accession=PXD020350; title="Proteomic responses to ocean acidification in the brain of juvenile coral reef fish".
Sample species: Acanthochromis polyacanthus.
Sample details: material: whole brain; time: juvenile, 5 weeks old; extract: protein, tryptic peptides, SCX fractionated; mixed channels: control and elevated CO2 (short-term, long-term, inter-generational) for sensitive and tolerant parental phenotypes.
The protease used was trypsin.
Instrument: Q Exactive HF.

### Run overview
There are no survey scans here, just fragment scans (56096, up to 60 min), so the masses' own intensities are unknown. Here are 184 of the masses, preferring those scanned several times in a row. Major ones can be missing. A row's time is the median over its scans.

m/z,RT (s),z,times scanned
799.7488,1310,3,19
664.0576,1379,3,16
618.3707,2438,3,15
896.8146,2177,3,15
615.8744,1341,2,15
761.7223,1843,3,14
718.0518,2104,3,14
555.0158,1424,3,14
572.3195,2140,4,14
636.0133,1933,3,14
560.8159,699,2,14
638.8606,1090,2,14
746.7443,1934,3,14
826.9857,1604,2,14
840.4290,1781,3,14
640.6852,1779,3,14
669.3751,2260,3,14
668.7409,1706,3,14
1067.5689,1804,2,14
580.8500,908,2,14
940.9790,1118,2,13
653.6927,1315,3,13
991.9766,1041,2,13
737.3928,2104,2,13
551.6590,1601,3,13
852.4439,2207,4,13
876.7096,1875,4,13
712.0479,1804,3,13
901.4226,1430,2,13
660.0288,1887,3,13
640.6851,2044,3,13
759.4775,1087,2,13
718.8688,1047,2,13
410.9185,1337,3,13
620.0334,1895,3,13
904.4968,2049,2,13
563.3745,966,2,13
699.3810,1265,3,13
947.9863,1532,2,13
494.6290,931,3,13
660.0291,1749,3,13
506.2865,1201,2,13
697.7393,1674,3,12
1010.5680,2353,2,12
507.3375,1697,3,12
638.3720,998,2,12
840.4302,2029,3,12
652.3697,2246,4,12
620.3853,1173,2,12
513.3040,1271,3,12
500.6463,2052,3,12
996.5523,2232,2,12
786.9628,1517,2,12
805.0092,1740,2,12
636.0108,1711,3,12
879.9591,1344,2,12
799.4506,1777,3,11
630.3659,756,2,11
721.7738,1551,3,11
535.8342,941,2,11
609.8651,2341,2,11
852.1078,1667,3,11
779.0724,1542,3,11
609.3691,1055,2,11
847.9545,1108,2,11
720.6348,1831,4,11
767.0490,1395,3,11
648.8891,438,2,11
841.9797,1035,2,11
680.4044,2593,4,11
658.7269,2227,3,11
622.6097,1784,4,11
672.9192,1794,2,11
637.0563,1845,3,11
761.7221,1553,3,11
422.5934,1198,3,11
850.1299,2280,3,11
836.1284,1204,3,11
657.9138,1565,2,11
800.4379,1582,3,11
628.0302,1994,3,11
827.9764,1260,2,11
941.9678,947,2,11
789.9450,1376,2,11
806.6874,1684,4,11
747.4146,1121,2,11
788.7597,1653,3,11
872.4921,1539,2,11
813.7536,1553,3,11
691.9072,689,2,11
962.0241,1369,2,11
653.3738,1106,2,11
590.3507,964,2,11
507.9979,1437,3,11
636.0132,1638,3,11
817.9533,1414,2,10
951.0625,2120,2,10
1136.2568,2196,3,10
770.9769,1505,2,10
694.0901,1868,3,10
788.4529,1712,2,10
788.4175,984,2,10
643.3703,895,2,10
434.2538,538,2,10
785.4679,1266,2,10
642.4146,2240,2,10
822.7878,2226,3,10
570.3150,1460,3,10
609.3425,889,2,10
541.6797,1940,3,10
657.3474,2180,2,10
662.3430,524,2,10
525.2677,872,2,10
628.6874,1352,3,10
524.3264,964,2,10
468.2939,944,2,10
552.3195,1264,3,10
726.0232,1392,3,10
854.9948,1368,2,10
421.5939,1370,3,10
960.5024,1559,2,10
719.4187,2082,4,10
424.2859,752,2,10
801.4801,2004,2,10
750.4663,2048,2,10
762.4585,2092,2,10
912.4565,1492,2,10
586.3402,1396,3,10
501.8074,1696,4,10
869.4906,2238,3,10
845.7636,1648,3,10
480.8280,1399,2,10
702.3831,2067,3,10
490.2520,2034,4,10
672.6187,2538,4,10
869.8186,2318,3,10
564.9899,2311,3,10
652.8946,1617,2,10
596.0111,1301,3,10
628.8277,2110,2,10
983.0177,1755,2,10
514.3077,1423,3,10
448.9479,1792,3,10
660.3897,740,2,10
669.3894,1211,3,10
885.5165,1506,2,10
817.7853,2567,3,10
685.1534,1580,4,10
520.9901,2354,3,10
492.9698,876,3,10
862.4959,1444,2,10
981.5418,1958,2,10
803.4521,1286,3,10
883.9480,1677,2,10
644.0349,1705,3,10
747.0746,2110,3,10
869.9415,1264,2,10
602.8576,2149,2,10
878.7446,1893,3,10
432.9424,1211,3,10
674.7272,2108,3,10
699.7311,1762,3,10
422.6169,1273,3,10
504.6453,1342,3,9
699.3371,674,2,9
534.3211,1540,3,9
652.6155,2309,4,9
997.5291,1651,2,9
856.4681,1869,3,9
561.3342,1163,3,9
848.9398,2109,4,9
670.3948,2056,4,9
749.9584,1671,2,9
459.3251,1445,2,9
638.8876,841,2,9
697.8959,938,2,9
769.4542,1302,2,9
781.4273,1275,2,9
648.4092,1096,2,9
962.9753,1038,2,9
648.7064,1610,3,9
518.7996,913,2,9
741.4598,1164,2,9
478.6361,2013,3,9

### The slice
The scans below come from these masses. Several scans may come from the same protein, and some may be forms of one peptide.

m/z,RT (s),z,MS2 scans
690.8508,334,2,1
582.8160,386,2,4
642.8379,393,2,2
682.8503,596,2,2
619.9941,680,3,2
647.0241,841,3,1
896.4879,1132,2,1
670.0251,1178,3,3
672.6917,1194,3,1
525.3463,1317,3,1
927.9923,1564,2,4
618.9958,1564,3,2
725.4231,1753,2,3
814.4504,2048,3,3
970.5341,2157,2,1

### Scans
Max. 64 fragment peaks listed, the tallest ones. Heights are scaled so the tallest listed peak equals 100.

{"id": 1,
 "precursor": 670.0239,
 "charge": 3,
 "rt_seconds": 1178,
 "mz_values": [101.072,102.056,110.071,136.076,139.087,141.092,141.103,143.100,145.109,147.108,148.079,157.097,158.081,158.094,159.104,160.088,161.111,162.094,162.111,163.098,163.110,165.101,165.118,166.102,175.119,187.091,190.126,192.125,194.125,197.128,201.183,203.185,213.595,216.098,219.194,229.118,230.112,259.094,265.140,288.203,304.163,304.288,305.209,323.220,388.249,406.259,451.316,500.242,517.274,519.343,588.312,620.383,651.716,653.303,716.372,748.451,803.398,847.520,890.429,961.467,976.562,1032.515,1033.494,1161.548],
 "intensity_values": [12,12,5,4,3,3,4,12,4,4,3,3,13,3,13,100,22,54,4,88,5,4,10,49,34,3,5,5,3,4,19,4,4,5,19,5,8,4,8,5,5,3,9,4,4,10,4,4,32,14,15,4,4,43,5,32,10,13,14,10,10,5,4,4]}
Fragment ions: 101.072 (Imm-Q) | 102.056 (Imm-E) | 158.094 (y1-NH3) | 175.119 (y1) | 230.112 (int(AAS)) | 406.259 (b1) | 500.242 (y5-NH3) | 517.274 (y5) | 519.343 (b2) | 588.312 (y6) | 620.383 (b3) | 716.372 (y7) | 748.451 (b4) | 803.398 (y8) | 847.520 (b5) | 890.429 (y9) | 961.467 (y10) | 976.562 (b6) | 1032.515 (y11) | 1161.548 (y12)
Sequence: [iTRAQ8plex]-TITQVEAASSQAPGSTR - confident
Protein: Oxidation resistance protein 1 (A0A3Q1HSE4)

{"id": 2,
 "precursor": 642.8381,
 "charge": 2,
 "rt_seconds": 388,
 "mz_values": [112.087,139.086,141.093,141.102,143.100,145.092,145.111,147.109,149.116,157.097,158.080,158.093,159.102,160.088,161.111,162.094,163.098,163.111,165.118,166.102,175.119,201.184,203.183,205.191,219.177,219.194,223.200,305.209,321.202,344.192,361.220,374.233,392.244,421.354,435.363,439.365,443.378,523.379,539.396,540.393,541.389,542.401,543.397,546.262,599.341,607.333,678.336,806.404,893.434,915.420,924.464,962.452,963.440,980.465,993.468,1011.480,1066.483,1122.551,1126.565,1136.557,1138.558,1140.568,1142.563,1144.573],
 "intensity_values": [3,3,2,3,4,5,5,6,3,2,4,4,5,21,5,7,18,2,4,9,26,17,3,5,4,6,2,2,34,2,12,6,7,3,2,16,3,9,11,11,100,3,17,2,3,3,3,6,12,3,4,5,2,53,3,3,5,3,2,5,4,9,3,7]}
Fragment ions: 112.087 (Imm-R-NH3) | 158.093 (y1-NH3) | 175.119 (y1) | 344.192 (y3-NH3) | 361.220 (y3) | 392.244 (b1) | 607.333 (b4) | 678.336 (y6) | 806.404 (y8) | 893.434 (y9) | 924.464 (b7) | 993.468 (b8-H2O) | 1011.480 (b8)
Sequence: [iTRAQ8plex]-SSGASTESVR - confident
Protein: Oxidation resistance protein 1 (A0A3Q1HSE4)

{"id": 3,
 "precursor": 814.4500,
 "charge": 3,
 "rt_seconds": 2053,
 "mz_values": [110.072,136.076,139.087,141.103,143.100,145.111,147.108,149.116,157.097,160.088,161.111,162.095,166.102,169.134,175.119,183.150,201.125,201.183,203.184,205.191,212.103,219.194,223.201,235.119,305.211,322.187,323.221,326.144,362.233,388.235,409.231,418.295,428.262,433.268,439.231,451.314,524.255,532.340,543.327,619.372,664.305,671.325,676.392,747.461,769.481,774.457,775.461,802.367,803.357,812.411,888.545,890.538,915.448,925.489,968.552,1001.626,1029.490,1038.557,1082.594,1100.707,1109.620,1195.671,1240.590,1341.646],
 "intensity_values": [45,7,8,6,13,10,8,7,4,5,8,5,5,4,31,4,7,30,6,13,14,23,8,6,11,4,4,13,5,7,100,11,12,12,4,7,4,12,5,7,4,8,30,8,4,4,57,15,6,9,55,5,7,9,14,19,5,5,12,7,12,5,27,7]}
Fragment ions: 110.072 (Imm-H) | 157.097 (int(GV)) | 175.119 (y1) | 201.125 (int(VT)) | 212.103 (int(PN)) | 235.119 (int(PH)) | 305.211 (intact tag) | 326.144 (int(PNN)) | 362.233 (b1) | 409.231 (y3) | 433.268 (b2) | 439.231 (int(PNNI)) | 524.255 (y4) | 532.340 (b3) | 619.372 (b4) | 671.325 (y5) | 676.392 (b5) | 747.461 (a6) | 775.461 (b6) | 802.367 (y6) | 888.545 (b7) | 915.448 (y7) | 1001.626 (b8) | 1029.490 (y8) | 1100.707 (b9) | 1240.590 (y10) | 1341.646 (y11)
Sequence: [iTRAQ8plex]-GAVSGVLLVTPNNIMFDPHR - confident
Protein: Oxidation resistance protein 1 (A0A3Q1HSE4)
Likely also present: [iTRAQ8plex]-SYQELIAHLNPISQPLASR, charge 3, m/z 814.45; its peaks: 543.327 (y5) | 812.411 (b4) | 925.489 (b5) | 968.552 (y9) | 1082.594 (y10) | 1109.620 (b7) | 1195.671 (y11)

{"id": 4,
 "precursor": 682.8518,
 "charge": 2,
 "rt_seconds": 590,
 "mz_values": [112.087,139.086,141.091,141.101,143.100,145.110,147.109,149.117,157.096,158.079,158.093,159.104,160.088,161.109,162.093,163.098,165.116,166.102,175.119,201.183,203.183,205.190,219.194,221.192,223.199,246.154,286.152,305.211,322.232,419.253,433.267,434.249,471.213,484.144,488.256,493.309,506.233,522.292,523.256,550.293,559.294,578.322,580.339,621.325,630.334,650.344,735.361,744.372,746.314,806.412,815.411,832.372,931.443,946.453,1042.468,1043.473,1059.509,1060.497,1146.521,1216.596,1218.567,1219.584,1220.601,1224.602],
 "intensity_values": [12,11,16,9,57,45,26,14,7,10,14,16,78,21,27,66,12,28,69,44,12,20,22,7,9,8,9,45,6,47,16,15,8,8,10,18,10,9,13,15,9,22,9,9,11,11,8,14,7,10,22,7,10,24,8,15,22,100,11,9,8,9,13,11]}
Fragment ions: 112.087 (Imm-R-NH3) | 158.093 (y1-NH3) | 175.119 (y1) | 286.152 (y3-NH3) | 305.211 (intact tag) | 419.253 (b1) | 488.256 (y5) | 522.292 (a2) | 550.293 (b2) | 559.294 (y6) | 621.325 (b3) | 630.334 (y7) | 744.372 (y8) | 806.412 (b5) | 815.411 (y9) | 946.453 (y10)
Sequence: [iTRAQ8plex]-NMANAAGQAGR - confident
Protein: TP53 induced glycolysis regulatory phosphatase b (A0A3Q1EII2)

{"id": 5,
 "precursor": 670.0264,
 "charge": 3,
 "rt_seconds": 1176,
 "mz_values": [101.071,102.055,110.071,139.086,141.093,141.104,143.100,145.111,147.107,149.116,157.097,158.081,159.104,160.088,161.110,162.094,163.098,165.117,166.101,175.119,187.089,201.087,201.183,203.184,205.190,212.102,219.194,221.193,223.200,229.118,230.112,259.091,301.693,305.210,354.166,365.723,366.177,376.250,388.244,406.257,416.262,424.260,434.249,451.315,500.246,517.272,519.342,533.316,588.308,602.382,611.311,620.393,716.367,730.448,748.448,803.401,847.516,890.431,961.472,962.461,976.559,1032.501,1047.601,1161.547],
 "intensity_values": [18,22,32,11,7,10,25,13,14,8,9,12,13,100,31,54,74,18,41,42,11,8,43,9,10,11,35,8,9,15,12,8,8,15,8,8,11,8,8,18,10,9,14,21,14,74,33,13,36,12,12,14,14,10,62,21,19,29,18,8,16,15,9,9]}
Same precursor as scan 1 and at about the same time. The peaks in common include that scan's y5, y6, y7, y8, y9, y10, y11 and y12.
Fragment ions: 101.071 (Imm-Q) | 102.055 (Imm-E) | 175.119 (y1) | 212.102 (int(AAS-H2O)) | 230.112 (int(AAS)) | 305.210 (intact tag) | 406.257 (b1) | 500.246 (y5-NH3) | 517.272 (y5) | 519.342 (b2) | 588.308 (y6) | 602.382 (b3-H2O) | 620.393 (b3) | 716.367 (y7) | 748.448 (b4) | 803.401 (y8) | 847.516 (b5) | 890.431 (y9) | 961.472 (y10) | 976.559 (b6) | 1032.501 (y11) | 1047.601 (b7) | 1161.547 (y12)
Sequence: [iTRAQ8plex]-TITQVEAASSQAPGSTR - confident
Protein: Oxidation resistance protein 1 (A0A3Q1HSE4)

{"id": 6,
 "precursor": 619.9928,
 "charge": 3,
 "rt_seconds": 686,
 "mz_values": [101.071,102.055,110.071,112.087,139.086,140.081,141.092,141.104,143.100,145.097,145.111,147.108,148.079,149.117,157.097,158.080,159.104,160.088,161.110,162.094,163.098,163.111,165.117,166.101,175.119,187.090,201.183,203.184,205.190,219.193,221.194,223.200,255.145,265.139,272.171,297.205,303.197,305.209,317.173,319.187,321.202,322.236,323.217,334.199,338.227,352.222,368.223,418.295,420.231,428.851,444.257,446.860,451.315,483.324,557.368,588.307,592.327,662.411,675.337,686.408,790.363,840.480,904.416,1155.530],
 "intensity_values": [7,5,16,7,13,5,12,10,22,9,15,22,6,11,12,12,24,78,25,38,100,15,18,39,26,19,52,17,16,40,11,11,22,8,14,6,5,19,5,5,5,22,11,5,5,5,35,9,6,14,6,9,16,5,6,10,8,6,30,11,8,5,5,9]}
Fragment ions: 102.055 (Imm-E) | 112.087 (Imm-R-NH3) | 175.119 (y1) | 255.145 (y2-NH3) | 272.171 (y2) | 305.209 (intact tag) | 352.222 (b3 2+) | 418.295 (b1) | 444.257 (y4) | 557.368 (b2-NH3) | 588.307 (y6) | 592.327 (b8 2+) | 675.337 (y7) | 686.408 (b3-NH3) | 790.363 (y8) | 840.480 (b5-NH3) | 904.416 (y9) | 1155.530 (y12)
Sequence: [iTRAQ8plex]-LREPGPNDSGSTAPR - confident
Protein: Oxidation resistance protein 1 (A0A3Q1HSE4)

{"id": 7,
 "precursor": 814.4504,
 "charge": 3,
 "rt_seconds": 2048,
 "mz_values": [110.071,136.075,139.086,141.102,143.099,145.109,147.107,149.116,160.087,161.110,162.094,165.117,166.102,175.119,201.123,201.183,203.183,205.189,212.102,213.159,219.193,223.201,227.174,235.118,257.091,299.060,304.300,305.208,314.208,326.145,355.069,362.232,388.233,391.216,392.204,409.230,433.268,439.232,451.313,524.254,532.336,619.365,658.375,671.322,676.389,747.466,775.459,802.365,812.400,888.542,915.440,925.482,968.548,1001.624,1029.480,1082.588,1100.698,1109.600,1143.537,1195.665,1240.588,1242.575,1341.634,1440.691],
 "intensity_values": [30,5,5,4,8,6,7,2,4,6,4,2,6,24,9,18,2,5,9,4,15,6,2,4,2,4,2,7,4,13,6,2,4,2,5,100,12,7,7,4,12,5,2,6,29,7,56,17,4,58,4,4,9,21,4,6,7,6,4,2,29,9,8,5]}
Same precursor as scan 3 and at about the same time. Recurring here: scan 3's y3, y4, y5, y6, y7, y8, y10 and y11.
Fragment ions: 110.071 (Imm-H) | 175.119 (y1) | 201.123 (int(VT)) | 212.102 (int(PN)) | 213.159 (int(VL)) | 227.174 (int(LL)) | 235.118 (int(PH)) | 314.208 (int(LVT)) | 326.145 (int(PNN)) | 362.232 (b1) | 391.216 (y3-H2O) | 392.204 (y3-NH3) | 409.230 (y3) | 433.268 (b2) | 524.254 (y4) | 532.336 (b3) | 619.365 (b4) | 658.375 (b5-H2O) | 671.322 (y5) | 676.389 (b5) | 747.466 (a6) | 775.459 (b6) | 802.365 (y6) | 888.542 (b7) | 915.440 (y7) | 1001.624 (b8) | 1029.480 (y8) | 1100.698 (b9) | 1143.537 (y9) | 1240.588 (y10) | 1341.634 (y11) | 1440.691 (y12)
Sequence: [iTRAQ8plex]-GAVSGVLLVTPNNIMFDPHR - confident
Protein: Oxidation resistance protein 1 (A0A3Q1HSE4)
Likely also present: [iTRAQ8plex]-SYQELIAHLNPISQPLASR, charge 3, m/z 814.45; its peaks: 812.400 (b4) | 925.482 (b5) | 968.548 (y9) | 1082.588 (y10) | 1195.665 (y11)

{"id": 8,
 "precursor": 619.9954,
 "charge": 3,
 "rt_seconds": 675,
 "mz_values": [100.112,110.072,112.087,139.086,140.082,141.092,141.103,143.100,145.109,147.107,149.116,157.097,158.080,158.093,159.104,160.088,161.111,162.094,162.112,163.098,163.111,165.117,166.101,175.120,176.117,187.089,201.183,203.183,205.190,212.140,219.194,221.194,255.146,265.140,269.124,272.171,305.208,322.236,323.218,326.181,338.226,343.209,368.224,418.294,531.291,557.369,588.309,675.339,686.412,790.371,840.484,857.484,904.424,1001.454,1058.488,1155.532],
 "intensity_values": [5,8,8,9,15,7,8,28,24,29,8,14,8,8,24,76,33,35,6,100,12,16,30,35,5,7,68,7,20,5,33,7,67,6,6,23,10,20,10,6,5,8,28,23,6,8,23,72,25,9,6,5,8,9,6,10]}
Same precursor as scan 6 and at about the same time. The peaks in common include scan 6's b1, y1, y2, y6, y7, y8, y9 and y12.
Fragment ions: 112.087 (Imm-R-NH3) | 158.093 (y1-NH3) | 175.120 (y1) | 255.146 (y2-NH3) | 269.124 (int(GPN)) | 272.171 (y2) | 326.181 (y3-NH3) | 343.209 (y3) | 418.294 (b1) | 531.291 (y5) | 557.369 (b2-NH3) | 588.309 (y6) | 675.339 (y7) | 686.412 (b3-NH3) | 790.371 (y8) | 840.484 (b5-NH3) | 904.424 (y9) | 1001.454 (y10) | 1058.488 (y11) | 1155.532 (y12)
Sequence: [iTRAQ8plex]-LREPGPNDSGSTAPR - confident
Protein: Oxidation resistance protein 1 (A0A3Q1HSE4)

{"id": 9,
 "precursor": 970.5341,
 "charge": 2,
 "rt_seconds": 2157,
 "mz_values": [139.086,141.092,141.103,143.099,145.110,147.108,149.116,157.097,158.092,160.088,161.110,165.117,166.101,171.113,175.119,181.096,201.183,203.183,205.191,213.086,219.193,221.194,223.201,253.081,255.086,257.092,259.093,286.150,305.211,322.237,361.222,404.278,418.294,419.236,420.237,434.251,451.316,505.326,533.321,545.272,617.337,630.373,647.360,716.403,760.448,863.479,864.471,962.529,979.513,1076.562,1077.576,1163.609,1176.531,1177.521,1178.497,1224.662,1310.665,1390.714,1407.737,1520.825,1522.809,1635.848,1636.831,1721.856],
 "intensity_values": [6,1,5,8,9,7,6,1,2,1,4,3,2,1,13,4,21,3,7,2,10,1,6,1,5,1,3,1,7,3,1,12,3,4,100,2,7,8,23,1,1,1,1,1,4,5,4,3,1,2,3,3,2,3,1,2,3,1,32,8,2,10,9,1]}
Fragment ions: 158.092 (y1-NH3) | 175.119 (y1) | 286.150 (y2-NH3) | 305.211 (intact tag) | 420.237 (b1) | 505.326 (a2) | 533.321 (b2) | 545.272 (int(PFSNV)) | 617.337 (y5) | 630.373 (b3) | 716.403 (y6) | 863.479 (y7) | 864.471 (b5) | 962.529 (y8) | 1076.562 (y9) | 1077.576 (b7) | 1163.609 (y10) | 1224.662 (b8) | 1310.665 (y11) | 1390.714 (y12-NH3) | 1407.737 (y12) | 1520.825 (y13)
Sequence: [iTRAQ8plex]-DIPFSNVFVSNLQR - confident
Protein: TP53 induced glycolysis regulatory phosphatase b (A0A3Q1EII2)

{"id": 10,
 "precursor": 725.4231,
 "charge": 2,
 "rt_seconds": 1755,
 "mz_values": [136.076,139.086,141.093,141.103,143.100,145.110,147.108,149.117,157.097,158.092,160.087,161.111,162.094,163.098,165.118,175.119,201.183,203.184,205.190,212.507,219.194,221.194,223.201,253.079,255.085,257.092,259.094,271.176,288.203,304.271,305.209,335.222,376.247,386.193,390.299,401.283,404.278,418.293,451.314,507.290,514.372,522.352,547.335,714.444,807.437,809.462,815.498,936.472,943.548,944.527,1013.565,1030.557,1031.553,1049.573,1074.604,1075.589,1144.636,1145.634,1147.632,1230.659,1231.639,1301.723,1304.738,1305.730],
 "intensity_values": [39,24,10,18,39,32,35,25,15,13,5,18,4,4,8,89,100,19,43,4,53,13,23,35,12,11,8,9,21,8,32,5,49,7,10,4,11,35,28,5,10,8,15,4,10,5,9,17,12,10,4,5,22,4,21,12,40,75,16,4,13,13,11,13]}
Fragment ions: 158.092 (y1-NH3) | 175.119 (y1) | 271.176 (y2-NH3) | 288.203 (y2) | 376.247 (b1) | 401.283 (y3) | 507.290 (b2) | 514.372 (y4) | 714.444 (y6) | 807.437 (b5) | 815.498 (y7) | 936.472 (b6) | 943.548 (y8) | 1031.553 (b7-H2O) | 1049.573 (b7) | 1074.604 (y9) | 1144.636 (b8-H2O) | 1145.634 (b8-NH3)
Sequence: [iTRAQ8plex]-AMQTAEIILR - confident
Protein: TP53 induced glycolysis regulatory phosphatase b (A0A3Q1EII2)

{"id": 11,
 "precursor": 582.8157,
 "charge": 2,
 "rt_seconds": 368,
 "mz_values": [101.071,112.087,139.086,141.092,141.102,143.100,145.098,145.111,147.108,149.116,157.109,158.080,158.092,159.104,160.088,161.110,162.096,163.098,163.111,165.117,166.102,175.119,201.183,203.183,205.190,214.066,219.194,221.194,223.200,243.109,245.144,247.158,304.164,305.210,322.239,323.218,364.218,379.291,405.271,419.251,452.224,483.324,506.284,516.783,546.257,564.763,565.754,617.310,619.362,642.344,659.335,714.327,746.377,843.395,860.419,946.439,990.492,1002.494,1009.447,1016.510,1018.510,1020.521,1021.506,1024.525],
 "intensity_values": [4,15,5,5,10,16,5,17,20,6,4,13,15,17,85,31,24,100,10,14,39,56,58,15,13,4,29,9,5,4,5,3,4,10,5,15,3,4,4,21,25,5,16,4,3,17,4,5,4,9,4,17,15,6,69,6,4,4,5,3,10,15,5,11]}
Fragment ions: 101.071 (Imm-Q) | 112.087 (Imm-R-NH3) | 158.092 (y1-NH3) | 175.119 (y1) | 304.164 (y2) | 305.210 (intact tag) | 419.251 (b1) | 506.284 (b2) | 546.257 (y4) | 619.362 (b3) | 659.335 (y5) | 746.377 (y6) | 990.492 (b6)
Sequence: [iTRAQ8plex]-NSINQER - likely / [iTRAQ8plex]-NSLNQER - unlikely
The sequence fits with Ile and with Leu.
Protein: receptor protein serine/threonine kinase (A0A3Q1FYF0)

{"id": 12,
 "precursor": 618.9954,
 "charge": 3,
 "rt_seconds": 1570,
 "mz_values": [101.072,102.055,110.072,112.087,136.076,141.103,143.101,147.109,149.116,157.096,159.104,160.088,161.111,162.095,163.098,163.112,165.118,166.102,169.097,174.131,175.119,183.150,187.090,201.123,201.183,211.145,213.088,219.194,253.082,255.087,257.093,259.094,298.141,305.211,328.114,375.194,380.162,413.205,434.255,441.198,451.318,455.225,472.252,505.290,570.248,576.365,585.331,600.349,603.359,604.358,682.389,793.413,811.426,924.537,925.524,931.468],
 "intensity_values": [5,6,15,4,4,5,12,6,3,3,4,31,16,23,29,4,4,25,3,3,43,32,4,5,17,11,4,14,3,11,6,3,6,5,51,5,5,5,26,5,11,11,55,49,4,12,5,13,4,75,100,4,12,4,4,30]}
Fragment ions: 102.055 (Imm-E) | 112.087 (Imm-R-NH3) | 141.103 (int(PA-CO)) | 169.097 (int(PA)) | 175.119 (y1) | 183.150 (int(PL-CO)) | 211.145 (int(PL)) | 213.088 (int(PD)) | 298.141 (int(PAE)) | 305.211 (intact tag) | 328.114 (int(PDD)) | 375.194 (y3) | 434.255 (b1) | 441.198 (int(PDDL)) | 455.225 (y4-NH3) | 472.252 (y4) | 505.290 (b2) | 576.365 (a3) | 585.331 (y5) | 604.358 (b3) | 682.389 (y6) | 793.413 (y7-H2O) | 811.426 (y7) | 931.468 (b6)
Sequence: [iTRAQ8plex]-EAVPDDLEPLPAER - confident
Protein: Oxidation resistance protein 1 (A0A3Q1HSE4)

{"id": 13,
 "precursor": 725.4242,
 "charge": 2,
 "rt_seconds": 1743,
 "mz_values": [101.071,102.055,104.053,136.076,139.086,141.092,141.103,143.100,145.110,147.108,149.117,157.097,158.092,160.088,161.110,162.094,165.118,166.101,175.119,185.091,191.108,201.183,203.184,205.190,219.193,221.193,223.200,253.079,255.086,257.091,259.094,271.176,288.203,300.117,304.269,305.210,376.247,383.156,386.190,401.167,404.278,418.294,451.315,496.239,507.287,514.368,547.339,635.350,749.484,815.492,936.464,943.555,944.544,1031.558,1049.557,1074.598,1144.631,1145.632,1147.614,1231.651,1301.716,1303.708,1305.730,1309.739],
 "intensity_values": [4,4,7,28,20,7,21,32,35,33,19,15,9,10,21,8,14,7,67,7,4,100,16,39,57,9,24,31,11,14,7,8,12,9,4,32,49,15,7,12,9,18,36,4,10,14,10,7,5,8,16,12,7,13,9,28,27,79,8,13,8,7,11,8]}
Same precursor as scan 10 and at about the same time. The peaks in common include scan 10's b6, b7, y1, y2, y4, y7, y8 and y9.
Fragment ions: 101.071 (Imm-Q) | 102.055 (Imm-E) | 104.053 (Imm-M) | 158.092 (y1-NH3) | 175.119 (y1) | 271.176 (y2-NH3) | 288.203 (y2) | 305.210 (intact tag) | 376.247 (b1) | 507.287 (b2) | 514.368 (y4) | 635.350 (b3) | 815.492 (y7) | 936.464 (b6) | 943.555 (y8) | 1031.558 (b7-H2O) | 1049.557 (b7) | 1074.598 (y9) | 1144.631 (b8-H2O) | 1145.632 (b8-NH3)
Sequence: [iTRAQ8plex]-AMQTAEIILR - confident
Protein: TP53 induced glycolysis regulatory phosphatase b (A0A3Q1EII2)

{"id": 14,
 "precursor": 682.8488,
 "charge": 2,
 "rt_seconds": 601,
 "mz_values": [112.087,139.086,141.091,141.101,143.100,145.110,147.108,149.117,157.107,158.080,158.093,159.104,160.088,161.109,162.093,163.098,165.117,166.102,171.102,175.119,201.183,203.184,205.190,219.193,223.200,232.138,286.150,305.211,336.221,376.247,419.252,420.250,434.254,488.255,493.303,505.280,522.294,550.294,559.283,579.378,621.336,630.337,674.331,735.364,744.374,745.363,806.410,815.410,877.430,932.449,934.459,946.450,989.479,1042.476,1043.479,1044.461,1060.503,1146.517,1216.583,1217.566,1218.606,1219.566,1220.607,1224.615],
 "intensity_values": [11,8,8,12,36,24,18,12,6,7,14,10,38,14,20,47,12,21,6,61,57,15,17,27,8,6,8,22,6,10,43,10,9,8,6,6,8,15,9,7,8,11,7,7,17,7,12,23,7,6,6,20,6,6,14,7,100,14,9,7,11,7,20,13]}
The same precursor as scan 4 and at about the same time. Recurring here: that scan's b3, b5, y1, y5, y7, y8, y9 and y10.
Fragment ions: 112.087 (Imm-R-NH3) | 157.107 (y1-H2O) | 158.093 (y1-NH3) | 175.119 (y1) | 232.138 (y2) | 286.150 (y3-NH3) | 305.211 (intact tag) | 419.252 (b1) | 488.255 (y5) | 522.294 (a2) | 550.294 (b2) | 621.336 (b3) | 630.337 (y7) | 674.331 (precursor-NH3 2+) | 735.364 (b4) | 744.374 (y8) | 806.410 (b5) | 815.410 (y9) | 934.459 (b7) | 946.450 (y10)
Sequence: [iTRAQ8plex]-NMANAAGQAGR - probable
Protein: TP53 induced glycolysis regulatory phosphatase b (A0A3Q1EII2)

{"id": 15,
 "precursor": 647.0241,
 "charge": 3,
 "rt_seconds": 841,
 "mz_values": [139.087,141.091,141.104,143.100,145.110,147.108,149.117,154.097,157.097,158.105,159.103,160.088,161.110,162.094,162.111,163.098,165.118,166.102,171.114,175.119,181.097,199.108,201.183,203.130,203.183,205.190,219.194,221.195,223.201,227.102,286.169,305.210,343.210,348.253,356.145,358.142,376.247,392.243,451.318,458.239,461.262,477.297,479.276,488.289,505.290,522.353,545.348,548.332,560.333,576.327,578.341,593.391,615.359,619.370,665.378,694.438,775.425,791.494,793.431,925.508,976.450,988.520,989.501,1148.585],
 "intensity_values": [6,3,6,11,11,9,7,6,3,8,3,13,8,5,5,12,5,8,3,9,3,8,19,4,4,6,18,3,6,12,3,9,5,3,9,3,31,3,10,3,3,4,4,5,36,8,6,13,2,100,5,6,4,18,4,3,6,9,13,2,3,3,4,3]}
Fragment ions: 305.210 (intact tag) | 392.243 (b1) | 451.318 (y1) | 461.262 (b2-H2O) | 479.276 (b2) | 522.353 (y2) | 560.333 (b3-H2O) | 578.341 (b3) | 593.391 (y3) | 665.378 (b4) | 694.438 (y4) | 775.425 (b5-H2O) | 791.494 (y5) | 793.431 (b5) | 1148.585 (b8)
Sequence: [iTRAQ8plex]-SSVSQPEEPTAAK[iTRAQ8plex] - probable
Protein: Oxidation resistance protein 1 (A0A3Q1HSE4)

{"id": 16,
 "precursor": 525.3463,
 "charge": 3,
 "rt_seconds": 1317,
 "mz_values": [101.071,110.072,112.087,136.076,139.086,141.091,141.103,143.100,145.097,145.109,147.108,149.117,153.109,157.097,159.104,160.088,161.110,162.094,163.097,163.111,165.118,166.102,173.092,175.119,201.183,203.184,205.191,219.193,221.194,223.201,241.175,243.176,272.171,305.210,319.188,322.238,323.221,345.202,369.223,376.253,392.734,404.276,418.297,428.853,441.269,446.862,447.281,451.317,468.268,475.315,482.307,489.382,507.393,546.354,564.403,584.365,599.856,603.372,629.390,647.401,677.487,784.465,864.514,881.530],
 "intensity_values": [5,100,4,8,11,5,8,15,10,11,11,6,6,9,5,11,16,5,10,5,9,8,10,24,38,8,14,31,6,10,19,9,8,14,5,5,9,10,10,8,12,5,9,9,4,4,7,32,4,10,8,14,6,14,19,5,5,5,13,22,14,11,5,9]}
Fragment ions: 110.072 (Imm-H) | 305.210 (intact tag) | 392.734 (b5 2+) | 418.297 (b1) | 451.317 (y1) | 475.315 (b2) | 546.354 (b3) | 564.403 (y2) | 629.390 (b4-H2O) | 647.401 (b4) | 677.487 (y3) | 784.465 (b5)
Sequence: [iTRAQ8plex]-LGATHIILK[iTRAQ8plex] - confident
Protein: Lysophosphatidylglycerol acyltransferase 1 (A0A3Q1FH24)

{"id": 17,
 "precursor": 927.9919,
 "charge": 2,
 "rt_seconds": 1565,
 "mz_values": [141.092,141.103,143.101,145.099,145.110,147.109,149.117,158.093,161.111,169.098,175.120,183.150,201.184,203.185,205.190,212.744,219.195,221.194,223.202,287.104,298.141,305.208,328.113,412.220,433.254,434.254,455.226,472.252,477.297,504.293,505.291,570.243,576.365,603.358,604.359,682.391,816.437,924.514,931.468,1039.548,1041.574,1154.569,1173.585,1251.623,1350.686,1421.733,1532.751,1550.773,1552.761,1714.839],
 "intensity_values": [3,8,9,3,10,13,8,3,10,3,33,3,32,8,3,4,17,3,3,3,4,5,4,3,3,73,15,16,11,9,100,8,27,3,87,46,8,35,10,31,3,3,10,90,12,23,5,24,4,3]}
The same neutral mass as scan 12, in a different charge state and at about the same time. Shared peaks include that scan's b1, b2, b3, b6, y1, y4 and y6.
Fragment ions: 141.103 (int(PA-CO)) | 158.093 (y1-NH3) | 169.098 (int(PA)) | 175.120 (y1) | 298.141 (int(PAE)) | 328.113 (int(PDD)) | 434.254 (b1) | 455.226 (y4-NH3) | 472.252 (y4) | 477.297 (a2) | 505.291 (b2) | 570.243 (int(PDDLE)) | 576.365 (a3) | 604.359 (b3) | 682.391 (y6) | 816.437 (b5) | 924.514 (y8) | 931.468 (b6) | 1039.548 (y9) | 1154.569 (y10) | 1173.585 (b8) | 1251.623 (y11) | 1350.686 (y12) | 1421.733 (y13)
Sequence: [iTRAQ8plex]-EAVPDDLEPLPAER - confident
Protein: Oxidation resistance protein 1 (A0A3Q1HSE4)

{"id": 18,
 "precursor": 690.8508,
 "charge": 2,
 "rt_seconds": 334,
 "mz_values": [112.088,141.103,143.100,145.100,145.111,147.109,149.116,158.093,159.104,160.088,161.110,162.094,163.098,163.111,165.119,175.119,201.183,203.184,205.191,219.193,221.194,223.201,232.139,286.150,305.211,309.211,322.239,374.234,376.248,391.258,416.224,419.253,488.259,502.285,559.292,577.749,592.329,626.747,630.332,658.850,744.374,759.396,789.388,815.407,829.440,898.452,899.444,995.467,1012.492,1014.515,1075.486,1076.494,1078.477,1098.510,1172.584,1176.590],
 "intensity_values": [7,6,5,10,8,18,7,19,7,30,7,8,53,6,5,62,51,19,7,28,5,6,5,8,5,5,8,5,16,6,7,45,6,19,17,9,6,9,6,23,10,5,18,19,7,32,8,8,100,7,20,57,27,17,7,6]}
Relative to scan 4, the neutral mass is about 16.00 Da heavier. Shared peaks include that scan's b1, y1, y5, y6, y7, y8 and y9.
Fragment ions: 112.088 (Imm-R-NH3) | 158.093 (y1-NH3) | 175.119 (y1) | 232.139 (y2) | 286.150 (y3-NH3) | 305.211 (intact tag) | 391.258 (a1) | 419.253 (b1) | 488.259 (y5) | 559.292 (y6) | 630.332 (y7) | 658.850 (precursor-CH4SO 2+) | 744.374 (y8) | 815.407 (y9) | 829.440 (b6-CH4SO) | 898.452 (y10-CH4SO)
Sequence: [iTRAQ8plex]-NM[Oxidation]ANAAGQAGR - confident
Protein: TP53 induced glycolysis regulatory phosphatase b (A0A3Q1EII2)

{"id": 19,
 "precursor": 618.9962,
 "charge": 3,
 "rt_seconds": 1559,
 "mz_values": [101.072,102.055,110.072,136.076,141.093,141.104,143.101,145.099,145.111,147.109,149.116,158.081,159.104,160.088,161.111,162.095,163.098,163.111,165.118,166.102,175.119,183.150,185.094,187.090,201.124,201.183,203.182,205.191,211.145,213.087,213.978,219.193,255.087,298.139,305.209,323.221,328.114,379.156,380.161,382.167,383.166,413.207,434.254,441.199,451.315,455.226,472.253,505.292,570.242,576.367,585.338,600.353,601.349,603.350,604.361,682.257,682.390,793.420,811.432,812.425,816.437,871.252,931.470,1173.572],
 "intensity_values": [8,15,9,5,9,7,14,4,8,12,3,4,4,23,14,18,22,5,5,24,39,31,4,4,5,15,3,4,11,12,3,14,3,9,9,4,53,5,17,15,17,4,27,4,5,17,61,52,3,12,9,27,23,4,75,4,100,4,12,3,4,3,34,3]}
Same precursor as scan 12 and at about the same time. Recurring here: that scan's b2, b3, b6, y1, y4, y5, y6 and y7.
Fragment ions: 102.055 (Imm-E) | 175.119 (y1) | 183.150 (int(PL-CO)) | 185.094 (int(PD-CO)) | 211.145 (int(PL)) | 213.087 (int(PD)) | 298.139 (int(PAE)) | 328.114 (int(PDD)) | 434.254 (b1) | 441.199 (int(PDDL)) | 455.226 (y4-NH3) | 472.253 (y4) | 505.292 (b2) | 570.242 (int(PDDLE)) | 576.367 (a3) | 585.338 (y5) | 604.361 (b3) | 682.390 (y6) | 793.420 (y7-H2O) | 811.432 (y7) | 816.437 (b5) | 931.470 (b6)
Sequence: [iTRAQ8plex]-EAVPDDLEPLPAER - confident
Protein: Oxidation resistance protein 1 (A0A3Q1HSE4)

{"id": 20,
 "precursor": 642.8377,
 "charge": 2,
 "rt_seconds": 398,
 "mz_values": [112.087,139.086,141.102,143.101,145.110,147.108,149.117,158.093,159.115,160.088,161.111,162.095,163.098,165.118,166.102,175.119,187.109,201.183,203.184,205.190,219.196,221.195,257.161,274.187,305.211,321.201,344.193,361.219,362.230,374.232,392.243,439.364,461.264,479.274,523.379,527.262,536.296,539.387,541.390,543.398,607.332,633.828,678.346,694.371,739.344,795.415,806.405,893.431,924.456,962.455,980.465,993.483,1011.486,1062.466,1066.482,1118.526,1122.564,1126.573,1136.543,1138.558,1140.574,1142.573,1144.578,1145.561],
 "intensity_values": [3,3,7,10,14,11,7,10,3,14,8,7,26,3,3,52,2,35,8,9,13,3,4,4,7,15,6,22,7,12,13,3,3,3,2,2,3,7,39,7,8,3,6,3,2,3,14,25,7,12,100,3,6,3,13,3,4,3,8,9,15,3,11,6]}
Same precursor as scan 2 and at about the same time. The peaks in common include scan 2's b4, b7, b8, y1, y3, y6, y8 and y9.
Fragment ions: 112.087 (Imm-R-NH3) | 158.093 (y1-NH3) | 175.119 (y1) | 257.161 (y2-NH3) | 274.187 (y2) | 305.211 (intact tag) | 344.193 (y3-NH3) | 361.219 (y3) | 392.243 (b1) | 461.264 (b2-H2O) | 479.274 (b2) | 536.296 (b3) | 607.332 (b4) | 633.828 (precursor-H2O 2+) | 678.346 (y6) | 694.371 (b5) | 795.415 (b6) | 806.405 (y8) | 893.431 (y9) | 924.456 (b7) | 993.483 (b8-H2O) | 1011.486 (b8)
Sequence: [iTRAQ8plex]-SSGASTESVR - confident
Protein: Oxidation resistance protein 1 (A0A3Q1HSE4)

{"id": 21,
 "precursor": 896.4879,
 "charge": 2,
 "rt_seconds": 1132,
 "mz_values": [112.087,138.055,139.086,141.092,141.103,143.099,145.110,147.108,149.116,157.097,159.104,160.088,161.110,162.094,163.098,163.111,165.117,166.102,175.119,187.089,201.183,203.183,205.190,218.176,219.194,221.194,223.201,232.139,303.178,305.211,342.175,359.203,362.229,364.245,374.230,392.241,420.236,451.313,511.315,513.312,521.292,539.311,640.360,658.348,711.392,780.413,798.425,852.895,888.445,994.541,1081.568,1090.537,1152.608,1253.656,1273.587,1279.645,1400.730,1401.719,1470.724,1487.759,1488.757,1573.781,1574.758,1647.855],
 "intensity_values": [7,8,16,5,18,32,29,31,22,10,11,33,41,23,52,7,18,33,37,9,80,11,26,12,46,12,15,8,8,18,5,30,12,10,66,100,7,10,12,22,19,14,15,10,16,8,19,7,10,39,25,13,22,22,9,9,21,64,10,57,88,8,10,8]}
Fragment ions: 112.087 (Imm-R-NH3) | 175.119 (y1) | 232.139 (y2) | 303.178 (y3) | 305.211 (intact tag) | 364.245 (a1) | 392.241 (b1) | 511.315 (a2) | 513.312 (y5) | 539.311 (b2) | 640.360 (b3) | 711.392 (b4) | 780.413 (b5-H2O) | 798.425 (b5) | 994.541 (y10) | 1081.568 (y11) | 1152.608 (y12) | 1253.656 (y13) | 1279.645 (b10) | 1400.730 (y14)
Sequence: [iTRAQ8plex]-SFTASPAGQQPIAGR - confident
Protein: Nuclear pore complex protein Nup153 (A0A3Q1FEU1)

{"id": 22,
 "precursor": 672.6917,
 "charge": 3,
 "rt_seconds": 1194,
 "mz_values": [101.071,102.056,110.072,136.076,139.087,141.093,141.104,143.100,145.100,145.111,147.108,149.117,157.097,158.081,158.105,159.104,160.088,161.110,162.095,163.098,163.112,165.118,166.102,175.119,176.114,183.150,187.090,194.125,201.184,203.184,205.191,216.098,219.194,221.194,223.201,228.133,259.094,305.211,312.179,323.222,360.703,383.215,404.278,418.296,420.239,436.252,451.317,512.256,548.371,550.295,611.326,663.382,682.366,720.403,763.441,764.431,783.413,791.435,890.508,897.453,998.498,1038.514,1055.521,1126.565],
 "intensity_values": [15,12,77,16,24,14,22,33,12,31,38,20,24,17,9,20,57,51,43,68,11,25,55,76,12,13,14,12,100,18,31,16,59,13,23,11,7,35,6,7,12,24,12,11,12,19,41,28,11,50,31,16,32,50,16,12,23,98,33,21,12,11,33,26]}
Fragment ions: 102.056 (Imm-E) | 110.072 (Imm-H) | 175.119 (y1) | 228.133 (int(GAV)) | 305.211 (intact tag) | 312.179 (y2) | 383.215 (y3) | 436.252 (b1) | 512.256 (y4) | 550.295 (b2) | 611.326 (y5) | 663.382 (b3) | 682.366 (y6) | 720.403 (b4) | 763.441 (a5) | 783.413 (y7) | 791.435 (b5) | 890.508 (b6) | 897.453 (y8) | 998.498 (y9) | 1055.521 (y10) | 1126.565 (y11)
Sequence: [iTRAQ8plex]-MNIGAVAGTNTAVEAHR - confident
Protein: receptor protein serine/threonine kinase (A0A3Q1FYF0)

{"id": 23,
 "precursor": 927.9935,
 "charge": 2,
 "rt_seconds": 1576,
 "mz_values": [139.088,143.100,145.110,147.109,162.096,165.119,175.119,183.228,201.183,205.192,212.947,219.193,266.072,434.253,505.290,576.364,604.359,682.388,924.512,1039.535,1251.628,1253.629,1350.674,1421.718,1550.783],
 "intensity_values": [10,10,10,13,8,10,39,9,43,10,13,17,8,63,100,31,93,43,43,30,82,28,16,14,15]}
The same precursor as scan 17 and at about the same time. Shared peaks include scan 17's b3, y1, y6, y8, y9, y11, y12 and y13.
Fragment ions: 175.119 (y1) | 434.253 (b1) | 505.290 (b2) | 576.364 (a3) | 604.359 (b3) | 682.388 (y6) | 924.512 (y8) | 1039.535 (y9) | 1251.628 (y11) | 1350.674 (y12) | 1421.718 (y13)
Sequence: [iTRAQ8plex]-EAVPDDLEPLPAER - confident
Protein: Oxidation resistance protein 1 (A0A3Q1HSE4)

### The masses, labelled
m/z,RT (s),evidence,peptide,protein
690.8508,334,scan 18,[iTRAQ8plex]-NM[Oxidation]ANAAGQAGR,TP53 induced glycolysis regulatory phosphatase b (A0A3Q1EII2)
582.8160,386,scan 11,[iTRAQ8plex]-NSINQER (I or L uncertain),receptor protein serine/threonine kinase (A0A3Q1FYF0)
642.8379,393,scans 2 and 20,[iTRAQ8plex]-SSGASTESVR,Oxidation resistance protein 1 (A0A3Q1HSE4)
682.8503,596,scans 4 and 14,[iTRAQ8plex]-NMANAAGQAGR,TP53 induced glycolysis regulatory phosphatase b (A0A3Q1EII2)
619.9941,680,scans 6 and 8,[iTRAQ8plex]-LREPGPNDSGSTAPR,Oxidation resistance protein 1 (A0A3Q1HSE4)
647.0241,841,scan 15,[iTRAQ8plex]-SSVSQPEEPTAAK[iTRAQ8plex],Oxidation resistance protein 1 (A0A3Q1HSE4)
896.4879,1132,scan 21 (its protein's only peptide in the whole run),[iTRAQ8plex]-SFTASPAGQQPIAGR,Nuclear pore complex protein Nup153 (A0A3Q1FEU1) (rests on one peptide)
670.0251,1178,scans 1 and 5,[iTRAQ8plex]-TITQVEAASSQAPGSTR,Oxidation resistance protein 1 (A0A3Q1HSE4)
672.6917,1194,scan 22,[iTRAQ8plex]-MNIGAVAGTNTAVEAHR,receptor protein serine/threonine kinase (A0A3Q1FYF0)
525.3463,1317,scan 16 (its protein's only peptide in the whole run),[iTRAQ8plex]-LGATHIILK[iTRAQ8plex],Lysophosphatidylglycerol acyltransferase 1 (A0A3Q1FH24) (rests on one peptide)
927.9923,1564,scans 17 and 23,[iTRAQ8plex]-EAVPDDLEPLPAER,Oxidation resistance protein 1 (A0A3Q1HSE4)
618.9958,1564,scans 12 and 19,[iTRAQ8plex]-EAVPDDLEPLPAER,Oxidation resistance protein 1 (A0A3Q1HSE4)
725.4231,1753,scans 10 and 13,[iTRAQ8plex]-AMQTAEIILR,TP53 induced glycolysis regulatory phosphatase b (A0A3Q1EII2)
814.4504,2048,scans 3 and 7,[iTRAQ8plex]-GAVSGVLLVTPNNIMFDPHR,Oxidation resistance protein 1 (A0A3Q1HSE4)
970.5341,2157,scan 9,[iTRAQ8plex]-DIPFSNVFVSNLQR,TP53 induced glycolysis regulatory phosphatase b (A0A3Q1EII2)

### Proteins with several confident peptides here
- Scans 1, 2, 3, 5, 6, 7, 8, 12, 15, 17, 19, 20 and 23: 6 peptides of Oxidation resistance protein 1 (A0A3Q1HSE4). These scans cover residues 206-225, 263-276, 288-302 and 337-376 of its 821 residues.
- Scans 4, 9, 10, 13, 14 and 18: 3 peptides of TP53 induced glycolysis regulatory phosphatase b (A0A3Q1EII2). These scans cover residues 48-71 and 105-115 of its 263 residues.
- Scans 11 and 22: 2 peptides of receptor protein serine/threonine kinase (A0A3Q1FYF0). These scans cover residues 587-593 and 770-786 of its 1067 residues.